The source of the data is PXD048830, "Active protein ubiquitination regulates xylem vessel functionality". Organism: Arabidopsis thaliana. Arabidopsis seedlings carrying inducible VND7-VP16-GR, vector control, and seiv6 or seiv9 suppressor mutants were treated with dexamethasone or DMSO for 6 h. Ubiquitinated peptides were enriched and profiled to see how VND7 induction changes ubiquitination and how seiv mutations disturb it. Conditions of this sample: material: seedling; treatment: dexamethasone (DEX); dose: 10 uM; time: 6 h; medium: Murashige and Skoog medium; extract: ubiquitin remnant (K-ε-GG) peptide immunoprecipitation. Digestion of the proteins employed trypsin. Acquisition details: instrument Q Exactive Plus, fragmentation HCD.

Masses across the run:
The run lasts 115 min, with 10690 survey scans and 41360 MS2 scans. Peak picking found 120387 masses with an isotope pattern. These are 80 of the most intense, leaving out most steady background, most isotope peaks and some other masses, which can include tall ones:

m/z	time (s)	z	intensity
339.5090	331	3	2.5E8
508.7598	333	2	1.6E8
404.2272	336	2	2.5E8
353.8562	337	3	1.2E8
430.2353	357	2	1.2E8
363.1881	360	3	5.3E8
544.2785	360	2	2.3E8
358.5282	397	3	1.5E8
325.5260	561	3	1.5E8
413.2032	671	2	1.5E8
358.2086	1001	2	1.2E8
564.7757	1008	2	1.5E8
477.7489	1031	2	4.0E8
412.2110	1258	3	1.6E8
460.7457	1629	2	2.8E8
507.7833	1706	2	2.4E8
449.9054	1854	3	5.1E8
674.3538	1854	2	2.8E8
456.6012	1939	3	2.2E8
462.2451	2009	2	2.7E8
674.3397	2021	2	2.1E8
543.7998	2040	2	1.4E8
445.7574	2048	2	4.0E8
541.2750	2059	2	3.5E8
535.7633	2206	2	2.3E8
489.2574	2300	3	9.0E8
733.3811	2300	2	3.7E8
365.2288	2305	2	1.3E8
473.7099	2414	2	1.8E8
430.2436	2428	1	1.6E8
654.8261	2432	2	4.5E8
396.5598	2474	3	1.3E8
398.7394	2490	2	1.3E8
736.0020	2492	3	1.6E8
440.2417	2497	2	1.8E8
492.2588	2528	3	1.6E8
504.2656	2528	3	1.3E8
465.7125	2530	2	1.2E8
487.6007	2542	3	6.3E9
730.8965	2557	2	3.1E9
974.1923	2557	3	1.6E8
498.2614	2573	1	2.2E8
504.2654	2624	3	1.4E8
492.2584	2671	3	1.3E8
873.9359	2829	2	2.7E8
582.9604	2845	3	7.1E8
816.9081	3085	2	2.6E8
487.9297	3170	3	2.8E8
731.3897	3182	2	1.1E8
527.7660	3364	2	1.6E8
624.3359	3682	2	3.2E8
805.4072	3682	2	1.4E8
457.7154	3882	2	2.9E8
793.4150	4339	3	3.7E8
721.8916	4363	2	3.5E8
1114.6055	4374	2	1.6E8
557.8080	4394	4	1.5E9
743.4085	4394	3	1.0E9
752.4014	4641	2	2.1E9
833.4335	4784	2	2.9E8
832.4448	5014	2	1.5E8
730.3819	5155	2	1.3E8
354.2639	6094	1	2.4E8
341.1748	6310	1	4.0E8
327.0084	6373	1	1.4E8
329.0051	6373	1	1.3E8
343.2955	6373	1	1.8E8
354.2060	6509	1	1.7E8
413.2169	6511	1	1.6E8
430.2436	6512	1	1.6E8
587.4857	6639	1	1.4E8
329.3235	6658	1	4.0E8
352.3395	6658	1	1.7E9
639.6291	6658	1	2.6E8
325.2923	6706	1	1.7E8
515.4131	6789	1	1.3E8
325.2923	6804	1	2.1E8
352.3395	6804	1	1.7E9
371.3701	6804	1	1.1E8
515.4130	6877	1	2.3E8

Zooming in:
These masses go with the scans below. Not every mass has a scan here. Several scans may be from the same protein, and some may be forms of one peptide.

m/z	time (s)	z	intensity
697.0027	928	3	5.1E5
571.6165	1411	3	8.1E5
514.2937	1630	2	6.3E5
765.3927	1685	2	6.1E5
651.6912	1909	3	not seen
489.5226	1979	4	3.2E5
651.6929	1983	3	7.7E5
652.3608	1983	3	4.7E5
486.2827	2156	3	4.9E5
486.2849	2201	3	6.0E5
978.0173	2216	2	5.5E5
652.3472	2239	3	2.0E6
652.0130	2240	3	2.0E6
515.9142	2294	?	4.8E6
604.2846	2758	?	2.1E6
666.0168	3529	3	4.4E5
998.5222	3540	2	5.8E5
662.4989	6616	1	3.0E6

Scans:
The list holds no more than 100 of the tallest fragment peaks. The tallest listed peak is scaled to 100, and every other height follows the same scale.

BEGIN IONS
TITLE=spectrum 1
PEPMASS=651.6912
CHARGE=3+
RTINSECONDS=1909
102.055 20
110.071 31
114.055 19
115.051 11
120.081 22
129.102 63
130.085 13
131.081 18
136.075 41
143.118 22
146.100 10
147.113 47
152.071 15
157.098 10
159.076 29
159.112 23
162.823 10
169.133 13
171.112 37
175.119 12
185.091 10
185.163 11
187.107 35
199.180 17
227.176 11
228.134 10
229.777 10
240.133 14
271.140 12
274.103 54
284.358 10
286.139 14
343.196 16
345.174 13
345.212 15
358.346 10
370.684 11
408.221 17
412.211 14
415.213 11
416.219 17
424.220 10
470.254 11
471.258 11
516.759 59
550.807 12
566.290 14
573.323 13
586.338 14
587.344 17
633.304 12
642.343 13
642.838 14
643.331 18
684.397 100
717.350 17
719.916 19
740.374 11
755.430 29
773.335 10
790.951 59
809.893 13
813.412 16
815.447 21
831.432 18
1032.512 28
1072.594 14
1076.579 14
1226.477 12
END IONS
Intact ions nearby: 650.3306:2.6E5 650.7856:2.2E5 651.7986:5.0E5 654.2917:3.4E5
Peak labels:
y1	147.113
y5	573.323
y8	1072.594
y9++	586.338
y11++	684.397
y12++	719.916
y13++	755.430
y14++	790.951
b2	159.076
b3	274.103
y1-H2O	129.102
y1-NH3	130.085
y3-H2O	345.174
a2	131.081
internal AAP	240.133
internal ADV	286.139
imm(E)	102.055
Peptide: SADVAAAPVVKEK(+114.04)PITDK (confidence 0.75); or SADVAAAPVVK(+114.04)EKPITDK (confidence 0.20)
The peaks do not settle the modification site.
Source protein: Patellin-1 (PATL1, Q56WK6)

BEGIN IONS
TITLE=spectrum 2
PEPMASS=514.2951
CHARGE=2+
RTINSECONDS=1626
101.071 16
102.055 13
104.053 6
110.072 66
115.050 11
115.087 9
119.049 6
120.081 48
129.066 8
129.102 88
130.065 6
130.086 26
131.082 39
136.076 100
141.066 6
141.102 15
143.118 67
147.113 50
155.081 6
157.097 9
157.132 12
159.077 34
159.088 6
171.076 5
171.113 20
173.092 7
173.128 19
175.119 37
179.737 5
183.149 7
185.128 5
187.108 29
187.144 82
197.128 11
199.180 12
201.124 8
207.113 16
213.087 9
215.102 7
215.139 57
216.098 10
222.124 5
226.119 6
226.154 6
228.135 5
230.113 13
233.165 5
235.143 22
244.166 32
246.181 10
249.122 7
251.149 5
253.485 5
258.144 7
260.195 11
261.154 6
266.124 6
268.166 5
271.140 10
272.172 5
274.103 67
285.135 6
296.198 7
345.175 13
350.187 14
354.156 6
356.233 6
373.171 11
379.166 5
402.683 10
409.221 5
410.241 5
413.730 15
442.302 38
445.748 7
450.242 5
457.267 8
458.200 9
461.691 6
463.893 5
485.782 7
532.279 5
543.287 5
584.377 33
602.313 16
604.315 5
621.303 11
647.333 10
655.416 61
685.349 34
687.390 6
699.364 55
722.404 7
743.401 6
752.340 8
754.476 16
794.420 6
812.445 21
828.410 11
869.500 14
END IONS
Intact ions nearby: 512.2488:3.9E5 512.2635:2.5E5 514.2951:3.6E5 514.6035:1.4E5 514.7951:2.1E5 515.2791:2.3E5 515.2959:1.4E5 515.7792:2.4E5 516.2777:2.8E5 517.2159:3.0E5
Peak labels:
y1	147.113
y2	246.181
y4	442.302
y6	584.377
y7	655.416
y8	754.476
y9	869.500
b2	159.077
b3	274.103
b4	373.171
y1-H2O	129.102
y1-NH3	130.086
b2-H2O	141.066
a2	131.082
a4	345.175
internal APV	268.166
internal PVV	296.198
Peptide: SADVAAAPVVK (confidence 0.90)
Source protein: Patellin-1 (PATL1, Q56WK6)

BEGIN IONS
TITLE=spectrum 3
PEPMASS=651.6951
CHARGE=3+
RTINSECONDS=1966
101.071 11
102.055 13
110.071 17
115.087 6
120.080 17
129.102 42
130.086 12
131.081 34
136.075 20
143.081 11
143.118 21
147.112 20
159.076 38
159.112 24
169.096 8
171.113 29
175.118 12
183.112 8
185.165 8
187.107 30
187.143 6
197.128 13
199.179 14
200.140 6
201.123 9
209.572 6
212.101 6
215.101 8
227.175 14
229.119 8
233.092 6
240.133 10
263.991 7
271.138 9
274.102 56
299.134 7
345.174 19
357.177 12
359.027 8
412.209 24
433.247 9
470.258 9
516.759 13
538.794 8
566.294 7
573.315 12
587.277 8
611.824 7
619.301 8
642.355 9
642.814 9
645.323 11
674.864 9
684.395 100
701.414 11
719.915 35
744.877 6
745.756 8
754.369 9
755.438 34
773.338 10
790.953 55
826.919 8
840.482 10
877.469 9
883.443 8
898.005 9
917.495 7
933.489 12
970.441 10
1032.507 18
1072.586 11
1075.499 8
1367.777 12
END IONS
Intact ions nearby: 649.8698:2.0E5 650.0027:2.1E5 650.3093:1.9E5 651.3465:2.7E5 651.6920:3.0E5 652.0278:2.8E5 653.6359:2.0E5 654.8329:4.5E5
Compared with scan 2, the neutral mass is about 925.49 Da heavier. Shared peaks include that scan's b2, b3 and y1. Shifted by that mass: that scan's y4 to 1367.777 (y11 here).
Peak labels:
y1	147.112
y5	573.315
y6	701.414
y8	1072.586
y11	1367.777
y11++	684.395
y12++	719.915
y13++	755.438
y14++	790.953
y15++	840.482
y16++	898.005
b2	159.076
b3	274.102
y1-H2O	129.102
y1-NH3	130.086
y3-H2O	345.174
a2	131.081
internal AA-CO	115.087
internal AA	143.081
internal VA-CO	143.118
internal AP	169.096
internal VA	171.113
internal DV-CO	187.107
internal PV	197.128
internal DV	215.101
internal AAP	240.133
internal ADVA	357.177
imm(E)	102.055
Peptide: SADVAAAPVVK(+114.04)EKPITDK (confidence 0.90); or SADVAAAPVVKEK(+114.04)PITDK (confidence 0.05)
The peaks do not settle the modification site.
Source protein: Patellin-1 (PATL1, Q56WK6)

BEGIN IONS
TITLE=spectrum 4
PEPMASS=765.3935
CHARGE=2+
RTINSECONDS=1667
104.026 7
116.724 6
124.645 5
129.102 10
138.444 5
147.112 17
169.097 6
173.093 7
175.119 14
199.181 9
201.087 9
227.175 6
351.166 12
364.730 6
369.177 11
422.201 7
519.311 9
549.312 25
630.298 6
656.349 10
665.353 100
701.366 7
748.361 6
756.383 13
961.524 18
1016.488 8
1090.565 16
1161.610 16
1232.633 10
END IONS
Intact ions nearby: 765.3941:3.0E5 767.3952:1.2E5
Peak labels:
y1	147.112
y5	519.311
y8	961.524
y9	1090.565
y10	1161.610
y11	1232.633
y12++	665.353
b2	201.087
b4	369.177
y1-H2O	129.102
y12-H2O++	656.349
b4-H2O	351.166
b5-H2O	422.201
a2	173.093
p-H2O++	756.383
internal AP	169.097
Peptide: EAPAAEAEK(+114.04)SVSVK (confidence 0.99)
Source protein: Patellin-1 (PATL1, Q56WK6)

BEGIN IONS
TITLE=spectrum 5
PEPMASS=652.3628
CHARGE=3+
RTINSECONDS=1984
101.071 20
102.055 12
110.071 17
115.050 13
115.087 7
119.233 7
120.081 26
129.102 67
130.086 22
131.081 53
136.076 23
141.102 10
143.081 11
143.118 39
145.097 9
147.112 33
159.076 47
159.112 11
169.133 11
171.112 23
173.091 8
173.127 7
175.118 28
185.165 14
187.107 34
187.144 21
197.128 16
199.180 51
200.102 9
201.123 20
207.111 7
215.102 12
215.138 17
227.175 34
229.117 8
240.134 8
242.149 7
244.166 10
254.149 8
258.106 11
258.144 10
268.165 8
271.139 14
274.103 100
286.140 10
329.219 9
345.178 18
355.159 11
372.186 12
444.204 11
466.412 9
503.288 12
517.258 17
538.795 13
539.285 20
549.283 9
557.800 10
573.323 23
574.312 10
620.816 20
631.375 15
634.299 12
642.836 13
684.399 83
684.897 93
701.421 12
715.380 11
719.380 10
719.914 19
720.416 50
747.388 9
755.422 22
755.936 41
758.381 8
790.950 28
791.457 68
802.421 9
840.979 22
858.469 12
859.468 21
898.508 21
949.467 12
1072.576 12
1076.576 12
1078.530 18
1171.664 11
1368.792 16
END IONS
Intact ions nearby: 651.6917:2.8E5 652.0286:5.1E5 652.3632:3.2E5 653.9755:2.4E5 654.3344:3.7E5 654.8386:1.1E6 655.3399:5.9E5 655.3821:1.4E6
Peak labels:
y1	147.112
y5	573.323
y6	701.421
y9	1171.664
y11++	684.399
y12++	719.914
y13++	755.422
y14++	790.950
b2	159.076
b3	274.103
b5	444.204
y1-H2O	129.102
y1-NH3	130.086
y3-H2O	345.178
y3-H2O++	173.091
b4-H2O	355.159
a2	131.081
internal AAP	240.134
internal VAA	242.149
internal APV	268.165
internal ADV	286.140
imm(E)	102.055
y11++ M+1	684.897
y12++ M+1	720.416
y14++ M+1	791.457
Peptide: SADVAAAPVVK(+114.04)EKPITDK via the M+2 peak (confidence 0.85); or SADVAAAPVVKEK(+114.04)PITDK via the M+2 peak (confidence 0.10)
The peaks do not settle the modification site.
Source protein: Patellin-1 (PATL1, Q56WK6)

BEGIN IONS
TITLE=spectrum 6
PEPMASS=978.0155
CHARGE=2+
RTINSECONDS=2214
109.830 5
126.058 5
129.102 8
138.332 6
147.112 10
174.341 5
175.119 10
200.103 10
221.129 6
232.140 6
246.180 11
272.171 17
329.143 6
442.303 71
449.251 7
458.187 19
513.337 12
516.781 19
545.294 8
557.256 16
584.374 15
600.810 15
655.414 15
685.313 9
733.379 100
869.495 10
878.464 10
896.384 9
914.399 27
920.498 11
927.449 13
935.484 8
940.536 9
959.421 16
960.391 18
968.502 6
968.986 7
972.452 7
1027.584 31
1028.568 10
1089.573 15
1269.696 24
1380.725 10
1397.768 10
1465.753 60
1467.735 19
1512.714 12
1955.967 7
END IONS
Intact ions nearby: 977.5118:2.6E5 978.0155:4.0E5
Peak labels:
y1	147.112
y2	246.180
y4	442.303
y5	513.337
y6	584.374
y7	655.414
y9	869.495
y10	940.536
y11	1027.584
y12	1269.696
y13	1397.768
b2	200.103
b3	329.143
b4	458.187
b5	557.256
b6	685.313
b7	927.449
b14	1512.714
y1-H2O	129.102
y13-NH3	1380.725
p-H2O++	968.502
p-NH3++	968.986
Peptide: AQEEVQK(+114.04)SADVAAAPVVK via the M+1 peak (confidence 0.99)
Source protein: Patellin-1 (PATL1, Q56WK6)

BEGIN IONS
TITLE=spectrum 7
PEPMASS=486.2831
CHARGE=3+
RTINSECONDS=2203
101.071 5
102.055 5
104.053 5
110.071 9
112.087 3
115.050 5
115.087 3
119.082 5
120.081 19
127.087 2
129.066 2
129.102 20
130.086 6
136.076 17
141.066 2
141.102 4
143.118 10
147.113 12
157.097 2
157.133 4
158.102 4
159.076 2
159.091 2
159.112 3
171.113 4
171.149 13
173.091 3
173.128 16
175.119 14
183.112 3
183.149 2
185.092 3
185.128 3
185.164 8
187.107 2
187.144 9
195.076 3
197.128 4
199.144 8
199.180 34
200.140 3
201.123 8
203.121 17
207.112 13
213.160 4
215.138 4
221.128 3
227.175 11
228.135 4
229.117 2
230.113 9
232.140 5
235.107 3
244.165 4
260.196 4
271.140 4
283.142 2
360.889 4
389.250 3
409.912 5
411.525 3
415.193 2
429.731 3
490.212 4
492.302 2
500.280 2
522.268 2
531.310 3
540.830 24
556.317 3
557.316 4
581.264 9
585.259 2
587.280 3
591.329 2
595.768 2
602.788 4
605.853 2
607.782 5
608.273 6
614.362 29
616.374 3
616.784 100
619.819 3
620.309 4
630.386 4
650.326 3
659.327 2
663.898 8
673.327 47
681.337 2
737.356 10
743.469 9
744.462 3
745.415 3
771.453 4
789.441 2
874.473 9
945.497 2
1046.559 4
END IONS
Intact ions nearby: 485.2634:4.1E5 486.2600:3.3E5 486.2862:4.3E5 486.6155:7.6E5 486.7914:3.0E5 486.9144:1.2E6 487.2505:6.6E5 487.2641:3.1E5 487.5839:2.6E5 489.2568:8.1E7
Peak labels:
y1	147.113
y2	389.250
y4	616.374
y5	745.415
y6	874.473
y7	945.497
y8	1046.559
b2	199.144
y1-H2O	129.102
y1-NH3	130.086
y3-NH3	500.280
a2	171.149
imm(Q)	101.071
imm(E)	102.055
Peptide: VVVLTAEEVQK(+114.04)K (confidence 0.90)
Source protein: Patellin-1 (PATL1, Q56WK6)

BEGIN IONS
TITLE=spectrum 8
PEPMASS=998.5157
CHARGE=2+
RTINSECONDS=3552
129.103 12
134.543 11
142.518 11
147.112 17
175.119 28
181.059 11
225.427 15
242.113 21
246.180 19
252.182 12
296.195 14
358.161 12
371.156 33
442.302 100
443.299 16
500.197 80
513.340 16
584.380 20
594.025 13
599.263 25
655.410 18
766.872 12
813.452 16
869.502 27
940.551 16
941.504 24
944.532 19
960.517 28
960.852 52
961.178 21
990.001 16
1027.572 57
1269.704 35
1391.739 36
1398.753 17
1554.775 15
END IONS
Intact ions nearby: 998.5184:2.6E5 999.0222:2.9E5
Relative to scan 2, this peptide measures about 968.44 Da heavier. Recurring here: scan 2's y1, y2, y4, y6, y7 and y9.
Peak labels:
y1	147.112
y2	246.180
y4	442.302
y5	513.340
y6	584.380
y7	655.410
y9	869.502
y10	940.551
y11	1027.572
y12	1269.704
y15++	813.452
b2	242.113
b3	371.156
b4	500.197
b5	599.263
y1-H2O	129.103
p-NH3++	990.001
internal PVV	296.195
internal EEV	358.161
Peptide: (+42.01)-AQEEVQK(+114.04)SADVAAAPVVK (confidence 0.90)
Source protein: Patellin-1 (PATL1, Q56WK6)

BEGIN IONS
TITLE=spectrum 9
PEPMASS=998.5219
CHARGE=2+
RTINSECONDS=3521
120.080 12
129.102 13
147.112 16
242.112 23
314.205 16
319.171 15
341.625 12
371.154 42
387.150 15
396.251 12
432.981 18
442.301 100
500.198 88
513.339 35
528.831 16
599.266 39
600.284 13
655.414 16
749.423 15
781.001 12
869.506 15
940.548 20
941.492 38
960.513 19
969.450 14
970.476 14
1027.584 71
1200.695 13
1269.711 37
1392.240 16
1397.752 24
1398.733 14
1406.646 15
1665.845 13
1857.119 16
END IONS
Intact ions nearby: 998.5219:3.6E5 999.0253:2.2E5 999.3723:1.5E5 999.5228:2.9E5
Same precursor as scan 8. Recurring here: scan 8's y1, y4, y5, y7, y9, y10, y11 and y12.
Peak labels:
y1	147.112
y4	442.301
y5	513.339
y7	655.414
y9	869.506
y10	940.548
y11	1027.584
y12	1269.711
b2	242.112
b3	371.154
b4	500.198
b5	599.266
y1-H2O	129.102
internal QEE	387.150
Peptide: (+42.01)-AQEEVQK(+114.04)SADVAAAPVVK (confidence 0.99)
Source protein: Patellin-1 (PATL1, Q56WK6)

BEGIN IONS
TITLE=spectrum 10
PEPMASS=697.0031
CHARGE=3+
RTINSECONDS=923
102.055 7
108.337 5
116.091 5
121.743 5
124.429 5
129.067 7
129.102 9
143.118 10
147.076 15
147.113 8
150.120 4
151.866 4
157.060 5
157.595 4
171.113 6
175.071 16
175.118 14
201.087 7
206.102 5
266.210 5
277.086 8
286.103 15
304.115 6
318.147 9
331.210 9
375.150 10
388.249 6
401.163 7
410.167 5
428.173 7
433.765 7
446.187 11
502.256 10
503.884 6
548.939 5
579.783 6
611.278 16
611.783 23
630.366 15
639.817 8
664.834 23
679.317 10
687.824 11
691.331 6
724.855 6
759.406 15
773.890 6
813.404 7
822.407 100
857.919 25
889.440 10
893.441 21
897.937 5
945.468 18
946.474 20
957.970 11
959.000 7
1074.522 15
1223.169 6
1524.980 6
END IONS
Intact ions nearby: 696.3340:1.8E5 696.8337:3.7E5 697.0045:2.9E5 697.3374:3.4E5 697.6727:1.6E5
Peak labels:
y1	147.113
y4	502.256
y12++	773.890
y13++	822.407
y14++	857.919
y15++	893.441
y16++	957.970
b2	175.071
b3	304.115
b4	375.150
b5	446.187
y1-H2O	129.102
y13-H2O++	813.404
b2-H2O	157.060
b3-H2O	286.103
b5-H2O	428.173
a2	147.076
p-NH3+++	691.331
internal EA	201.087
imm(E)	102.055
Peptide: SSEAAPVETKSEEK(+114.04)PEEK (confidence 0.55); or SSEAAPVETK(+114.04)SEEKPEEK (confidence 0.35)
The peaks do not settle the modification site.
Source protein: Patellin-1 (PATL1, Q56WK6)

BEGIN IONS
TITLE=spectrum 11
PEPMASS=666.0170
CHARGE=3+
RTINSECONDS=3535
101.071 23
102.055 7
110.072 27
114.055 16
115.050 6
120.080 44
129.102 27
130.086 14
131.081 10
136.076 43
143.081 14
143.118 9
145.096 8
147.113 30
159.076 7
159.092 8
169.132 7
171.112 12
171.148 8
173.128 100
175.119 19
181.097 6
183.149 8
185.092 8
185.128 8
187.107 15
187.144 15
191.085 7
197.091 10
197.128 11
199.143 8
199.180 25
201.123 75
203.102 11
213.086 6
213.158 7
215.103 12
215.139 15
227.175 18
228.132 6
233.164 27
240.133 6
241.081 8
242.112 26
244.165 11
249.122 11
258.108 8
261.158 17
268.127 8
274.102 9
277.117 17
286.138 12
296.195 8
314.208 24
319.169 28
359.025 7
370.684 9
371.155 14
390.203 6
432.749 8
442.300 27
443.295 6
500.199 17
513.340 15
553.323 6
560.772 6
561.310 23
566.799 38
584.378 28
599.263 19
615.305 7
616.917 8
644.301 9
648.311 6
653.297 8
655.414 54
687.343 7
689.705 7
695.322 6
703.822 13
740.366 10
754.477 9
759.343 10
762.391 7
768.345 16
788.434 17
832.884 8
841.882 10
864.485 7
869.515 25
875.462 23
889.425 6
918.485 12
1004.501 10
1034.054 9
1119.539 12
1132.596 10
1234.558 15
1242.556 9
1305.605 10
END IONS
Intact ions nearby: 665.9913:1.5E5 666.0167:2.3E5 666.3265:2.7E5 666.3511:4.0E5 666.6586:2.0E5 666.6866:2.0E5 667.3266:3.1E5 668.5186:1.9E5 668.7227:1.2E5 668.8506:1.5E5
Same neutral mass as scan 9, in a different charge state and at about the same time. Recurring here: that scan's b3, b4, b5, y1, y4, y5, y7 and y9.
Peak labels:
y1	147.113
y3++	173.128
y4	442.300
y5	513.340
y6	584.378
y7	655.414
y8	754.477
y9	869.515
b1	114.055
b2	242.112
b3	371.155
b4	500.199
b5	599.263
b10	1242.556
y1-H2O	129.102
y1-NH3	130.086
internal AAP	240.133
internal SAD	274.102
internal ADV	286.138
internal PVV	296.195
imm(Q)	101.071
imm(E)	102.055
Peptide: (+42.01)-AQEEVQK(+114.04)SADVAAAPVVK (confidence 0.99)
Source protein: Patellin-1 (PATL1, Q56WK6)

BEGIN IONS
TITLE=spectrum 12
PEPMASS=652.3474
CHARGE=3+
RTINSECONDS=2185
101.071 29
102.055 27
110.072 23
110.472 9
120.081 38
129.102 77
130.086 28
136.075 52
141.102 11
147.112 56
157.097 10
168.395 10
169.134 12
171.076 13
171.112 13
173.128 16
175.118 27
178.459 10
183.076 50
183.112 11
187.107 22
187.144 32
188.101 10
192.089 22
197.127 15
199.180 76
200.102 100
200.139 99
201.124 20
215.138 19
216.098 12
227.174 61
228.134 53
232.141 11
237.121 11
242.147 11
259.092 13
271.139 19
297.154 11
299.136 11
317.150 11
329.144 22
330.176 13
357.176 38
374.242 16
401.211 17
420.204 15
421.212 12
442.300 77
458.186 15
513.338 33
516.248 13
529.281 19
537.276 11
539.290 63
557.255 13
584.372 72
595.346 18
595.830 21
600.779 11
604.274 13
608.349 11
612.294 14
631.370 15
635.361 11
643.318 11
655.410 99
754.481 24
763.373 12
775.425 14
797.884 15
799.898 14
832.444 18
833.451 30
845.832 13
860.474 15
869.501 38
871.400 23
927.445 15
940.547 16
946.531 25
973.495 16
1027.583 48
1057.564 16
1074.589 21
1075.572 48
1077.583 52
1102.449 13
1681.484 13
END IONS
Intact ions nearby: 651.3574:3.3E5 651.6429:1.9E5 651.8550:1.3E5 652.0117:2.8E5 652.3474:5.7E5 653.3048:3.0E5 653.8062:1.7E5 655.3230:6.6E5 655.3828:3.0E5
Peak labels:
y1	147.112
y3++	173.128
y4	442.300
y5	513.338
y6	584.372
y7	655.410
y8	754.481
y9	869.501
y10	940.547
y11	1027.583
y12++	635.361
b2	200.102
b3	329.144
b4	458.186
b5	557.255
b7	927.445
b10++	600.779
y1-H2O	129.102
y1-NH3	130.086
b2-NH3	183.076
internal VAA	242.147
internal EVQ	357.176
internal K(+114.04)SA	401.211
imm(Q)	101.071
imm(E)	102.055
Peptide: AQEEVQK(+114.04)SADVAAAPVVK via the M+1 peak (confidence 0.99)
Source protein: Patellin-1 (PATL1, Q56WK6)

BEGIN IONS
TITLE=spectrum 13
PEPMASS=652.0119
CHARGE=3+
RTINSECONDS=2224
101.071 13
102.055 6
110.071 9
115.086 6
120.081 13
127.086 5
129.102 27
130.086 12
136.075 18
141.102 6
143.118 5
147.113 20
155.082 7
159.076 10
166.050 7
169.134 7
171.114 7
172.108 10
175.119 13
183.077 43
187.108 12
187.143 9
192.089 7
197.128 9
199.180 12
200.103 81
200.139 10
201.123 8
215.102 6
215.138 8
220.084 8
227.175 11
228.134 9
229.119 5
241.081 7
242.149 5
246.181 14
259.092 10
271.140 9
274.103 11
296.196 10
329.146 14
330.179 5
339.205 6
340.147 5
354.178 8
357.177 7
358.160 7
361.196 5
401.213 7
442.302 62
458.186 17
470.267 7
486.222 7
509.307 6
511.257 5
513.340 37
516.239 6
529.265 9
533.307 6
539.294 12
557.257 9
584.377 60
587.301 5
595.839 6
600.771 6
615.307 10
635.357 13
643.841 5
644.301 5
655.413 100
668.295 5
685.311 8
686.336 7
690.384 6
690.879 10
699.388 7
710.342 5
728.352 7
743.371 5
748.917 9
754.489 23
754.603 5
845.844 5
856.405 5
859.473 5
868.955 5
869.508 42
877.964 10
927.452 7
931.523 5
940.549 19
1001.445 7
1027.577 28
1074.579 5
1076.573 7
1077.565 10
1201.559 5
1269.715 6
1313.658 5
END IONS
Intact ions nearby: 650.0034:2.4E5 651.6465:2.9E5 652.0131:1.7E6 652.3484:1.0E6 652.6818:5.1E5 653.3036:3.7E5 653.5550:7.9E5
Against scan 8, the neutral mass is about 42.00 Da lighter. Shared peaks include scan 8's y4, y5, y6, y7, y9, y10, y11 and y12. Shifted by that mass: that scan's b2 to 200.103, b3 to 329.146, b4 to 458.186, b5 to 557.257.
Peak labels:
y1	147.113
y2	246.181
y4	442.302
y5	513.340
y6	584.377
y7	655.413
y8	754.489
y9	869.508
y10	940.549
y11	1027.577
y12	1269.715
y12++	635.357
y13++	699.388
y16++	877.964
b2	200.103
b3	329.146
b4	458.186
b5	557.257
b6	685.311
b7	927.452
y1-H2O	129.102
y1-NH3	130.086
y13-H2O++	690.384
y13-NH3++	690.879
y16-H2O++	868.955
b2-NH3	183.077
b6-NH3	668.295
a2	172.108
a5	529.265
internal VA-CO	143.118
internal SA	159.076
internal PV-CO	169.134
internal VA	171.114
internal DV-CO	187.108
internal PV	197.128
internal VQ-CO	200.139
internal EV-CO	201.123
internal DV	215.102
internal VQ	228.134
internal EV	229.119
internal EE-H2O	241.081
internal VAA	242.149
internal EE	259.092
internal SAD	274.103
internal PVV	296.196
internal K(+114.04)S	330.179
internal AAPV	339.205
internal EEV-H2O	340.147
internal EVQ	357.177
internal EEV	358.160
internal K(+114.04)SA	401.213
internal QEEV	486.222
internal K(+114.04)SAD	516.239
imm(Q)	101.071
imm(E)	102.055
Peptide: AQEEVQK(+114.04)SADVAAAPVVK (confidence 0.99)
Source protein: Patellin-1 (PATL1, Q56WK6)

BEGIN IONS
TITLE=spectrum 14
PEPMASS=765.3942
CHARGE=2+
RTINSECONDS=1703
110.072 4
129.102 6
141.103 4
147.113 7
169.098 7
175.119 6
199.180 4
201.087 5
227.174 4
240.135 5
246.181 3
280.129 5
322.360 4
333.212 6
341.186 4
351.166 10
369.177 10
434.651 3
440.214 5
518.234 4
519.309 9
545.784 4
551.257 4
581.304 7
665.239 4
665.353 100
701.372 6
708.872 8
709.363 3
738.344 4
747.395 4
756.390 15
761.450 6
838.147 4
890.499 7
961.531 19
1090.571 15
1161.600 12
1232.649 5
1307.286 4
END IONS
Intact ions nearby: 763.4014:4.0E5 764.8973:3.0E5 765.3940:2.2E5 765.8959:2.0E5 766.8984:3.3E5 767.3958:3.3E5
Same precursor as scan 4. Shared peaks include scan 4's b4, y1, y5, y8, y9, y10, y11 and y12++.
Peak labels:
y1	147.113
y2	246.181
y3	333.212
y5	519.309
y6	761.450
y7	890.499
y8	961.531
y9	1090.571
y9++	545.784
y10	1161.600
y10++	581.304
y11	1232.649
y12++	665.353
b2	201.087
b4	369.177
b5	440.214
y1-H2O	129.102
b3-H2O	280.129
b4-H2O	351.166
p-H2O++	756.390
internal AP-CO	141.103
internal AP	169.098
internal APA	240.135
Peptide: EAPAAEAEK(+114.04)SVSVK (confidence 0.99)
Source protein: Patellin-1 (PATL1, Q56WK6)

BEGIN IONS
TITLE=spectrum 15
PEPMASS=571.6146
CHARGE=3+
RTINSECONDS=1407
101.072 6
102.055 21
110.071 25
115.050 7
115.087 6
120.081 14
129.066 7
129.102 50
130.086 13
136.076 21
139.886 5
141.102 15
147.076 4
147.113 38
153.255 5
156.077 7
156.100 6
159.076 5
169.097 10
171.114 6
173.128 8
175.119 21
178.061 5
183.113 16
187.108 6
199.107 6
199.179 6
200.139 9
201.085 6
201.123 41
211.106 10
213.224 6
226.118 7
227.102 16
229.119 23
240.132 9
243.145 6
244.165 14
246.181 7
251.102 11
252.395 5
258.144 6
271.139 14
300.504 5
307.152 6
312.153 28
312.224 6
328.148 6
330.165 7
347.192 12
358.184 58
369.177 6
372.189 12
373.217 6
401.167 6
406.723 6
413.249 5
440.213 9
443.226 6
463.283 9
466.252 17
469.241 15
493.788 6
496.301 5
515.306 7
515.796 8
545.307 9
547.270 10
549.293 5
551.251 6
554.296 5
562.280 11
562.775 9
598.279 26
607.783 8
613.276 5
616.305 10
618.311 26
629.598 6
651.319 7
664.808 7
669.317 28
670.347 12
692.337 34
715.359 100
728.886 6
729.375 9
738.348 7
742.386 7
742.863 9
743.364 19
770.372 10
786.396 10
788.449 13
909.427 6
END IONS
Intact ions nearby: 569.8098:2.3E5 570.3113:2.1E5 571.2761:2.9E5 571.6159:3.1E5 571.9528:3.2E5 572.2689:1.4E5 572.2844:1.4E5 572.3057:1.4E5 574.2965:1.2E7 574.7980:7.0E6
Peak labels:
y1	147.113
y3	347.192
y5	547.270
y6	618.311
y7	715.359
y7++	358.184
y8	786.396
y12++	692.337
y13++	742.863
b2	229.119
b3	330.165
y1-H2O	129.102
y1-NH3	130.086
y2-H2O	258.144
b2-H2O	211.106
b3-H2O	312.153
b7-H2O	909.427
a1	102.055
a2	201.123
internal APA	240.132
internal TPE	328.148
internal EAPA	369.177
internal AEAE	401.167
internal PAAEA	440.213
internal K(+114.04)EA	443.226
internal PEK(+114.04)	469.241
internal PEK(+114.04)E	598.279
internal PEK(+114.04)EA	669.317
Peptide: EVTPEK(+114.04)EAPAAEAEK (confidence 0.99)
Source protein: Patellin-1 (PATL1, Q56WK6)

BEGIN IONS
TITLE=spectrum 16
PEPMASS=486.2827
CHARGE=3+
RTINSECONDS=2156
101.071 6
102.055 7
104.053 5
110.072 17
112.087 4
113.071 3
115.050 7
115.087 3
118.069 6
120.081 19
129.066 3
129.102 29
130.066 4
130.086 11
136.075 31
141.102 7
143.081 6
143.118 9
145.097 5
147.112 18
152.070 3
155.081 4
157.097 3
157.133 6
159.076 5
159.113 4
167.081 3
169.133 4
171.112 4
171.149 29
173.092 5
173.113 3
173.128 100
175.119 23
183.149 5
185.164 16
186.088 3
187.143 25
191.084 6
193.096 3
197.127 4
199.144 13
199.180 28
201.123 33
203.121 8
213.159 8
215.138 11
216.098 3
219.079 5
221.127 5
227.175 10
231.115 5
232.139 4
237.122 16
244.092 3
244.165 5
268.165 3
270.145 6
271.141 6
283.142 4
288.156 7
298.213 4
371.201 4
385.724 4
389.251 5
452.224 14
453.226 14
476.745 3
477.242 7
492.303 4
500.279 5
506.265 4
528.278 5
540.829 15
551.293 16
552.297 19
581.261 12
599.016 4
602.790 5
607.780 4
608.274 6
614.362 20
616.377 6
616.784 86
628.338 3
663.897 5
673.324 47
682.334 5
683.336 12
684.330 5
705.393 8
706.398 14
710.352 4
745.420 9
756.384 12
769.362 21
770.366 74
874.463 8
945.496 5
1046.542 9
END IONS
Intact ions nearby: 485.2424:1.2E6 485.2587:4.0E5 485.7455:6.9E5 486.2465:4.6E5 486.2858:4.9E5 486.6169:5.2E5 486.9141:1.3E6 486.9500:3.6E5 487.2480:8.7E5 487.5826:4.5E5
Same precursor as scan 7. Recurring here: scan 7's b2, y1, y2, y4, y5, y6, y7 and y8.
Peak labels:
y1	147.112
y2	389.251
y4	616.377
y5	745.420
y6	874.463
y7	945.496
y8	1046.542
b2	199.144
b3	298.213
y1-H2O	129.102
y1-NH3	130.086
y3-NH3	500.279
a2	171.149
imm(Q)	101.071
imm(E)	102.055
Peptide: VVVLTAEEVQK(+114.04)K (confidence 0.90)
Source protein: Patellin-1 (PATL1, Q56WK6)

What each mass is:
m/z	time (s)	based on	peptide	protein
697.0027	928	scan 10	SSEAAPVETKSEEK(+114.04)PEEK (site uncertain)	PATL1
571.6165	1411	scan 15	EVTPEK(+114.04)EAPAAEAEK	PATL1
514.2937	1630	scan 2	SADVAAAPVVK	PATL1
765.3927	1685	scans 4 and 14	EAPAAEAEK(+114.04)SVSVK	PATL1
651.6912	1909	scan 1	SADVAAAPVVKEK(+114.04)PITDK (site uncertain)	PATL1
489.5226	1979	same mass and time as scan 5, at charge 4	SADVAAAPVVK(+114.04)EKPITDK via the M+2 peak (site uncertain)	PATL1
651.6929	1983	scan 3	SADVAAAPVVK(+114.04)EKPITDK (site uncertain)	PATL1
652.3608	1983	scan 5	SADVAAAPVVK(+114.04)EKPITDK via the M+2 peak (site uncertain)	PATL1
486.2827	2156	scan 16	VVVLTAEEVQK(+114.04)K	PATL1
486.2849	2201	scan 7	VVVLTAEEVQK(+114.04)K	PATL1
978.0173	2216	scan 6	AQEEVQK(+114.04)SADVAAAPVVK via the M+1 peak	PATL1
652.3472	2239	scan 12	AQEEVQK(+114.04)SADVAAAPVVK via the M+1 peak	PATL1
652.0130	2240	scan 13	AQEEVQK(+114.04)SADVAAAPVVK	PATL1
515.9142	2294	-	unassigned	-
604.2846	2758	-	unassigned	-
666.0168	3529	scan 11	(+42.01)-AQEEVQK(+114.04)SADVAAAPVVK	PATL1
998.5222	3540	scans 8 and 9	(+42.01)-AQEEVQK(+114.04)SADVAAAPVVK	PATL1
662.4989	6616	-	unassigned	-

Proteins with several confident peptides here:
- Scans 1, 2, 3, 4, 5, 6, 7, 8, 9, 10, 11, 12, 13, 14, 15 and 16: 7 peptides of Patellin-1 (PATL1, Q56WK6). These scans cover residues 2-26, 54-73, 84-95 and 168-185 of its 573 residues.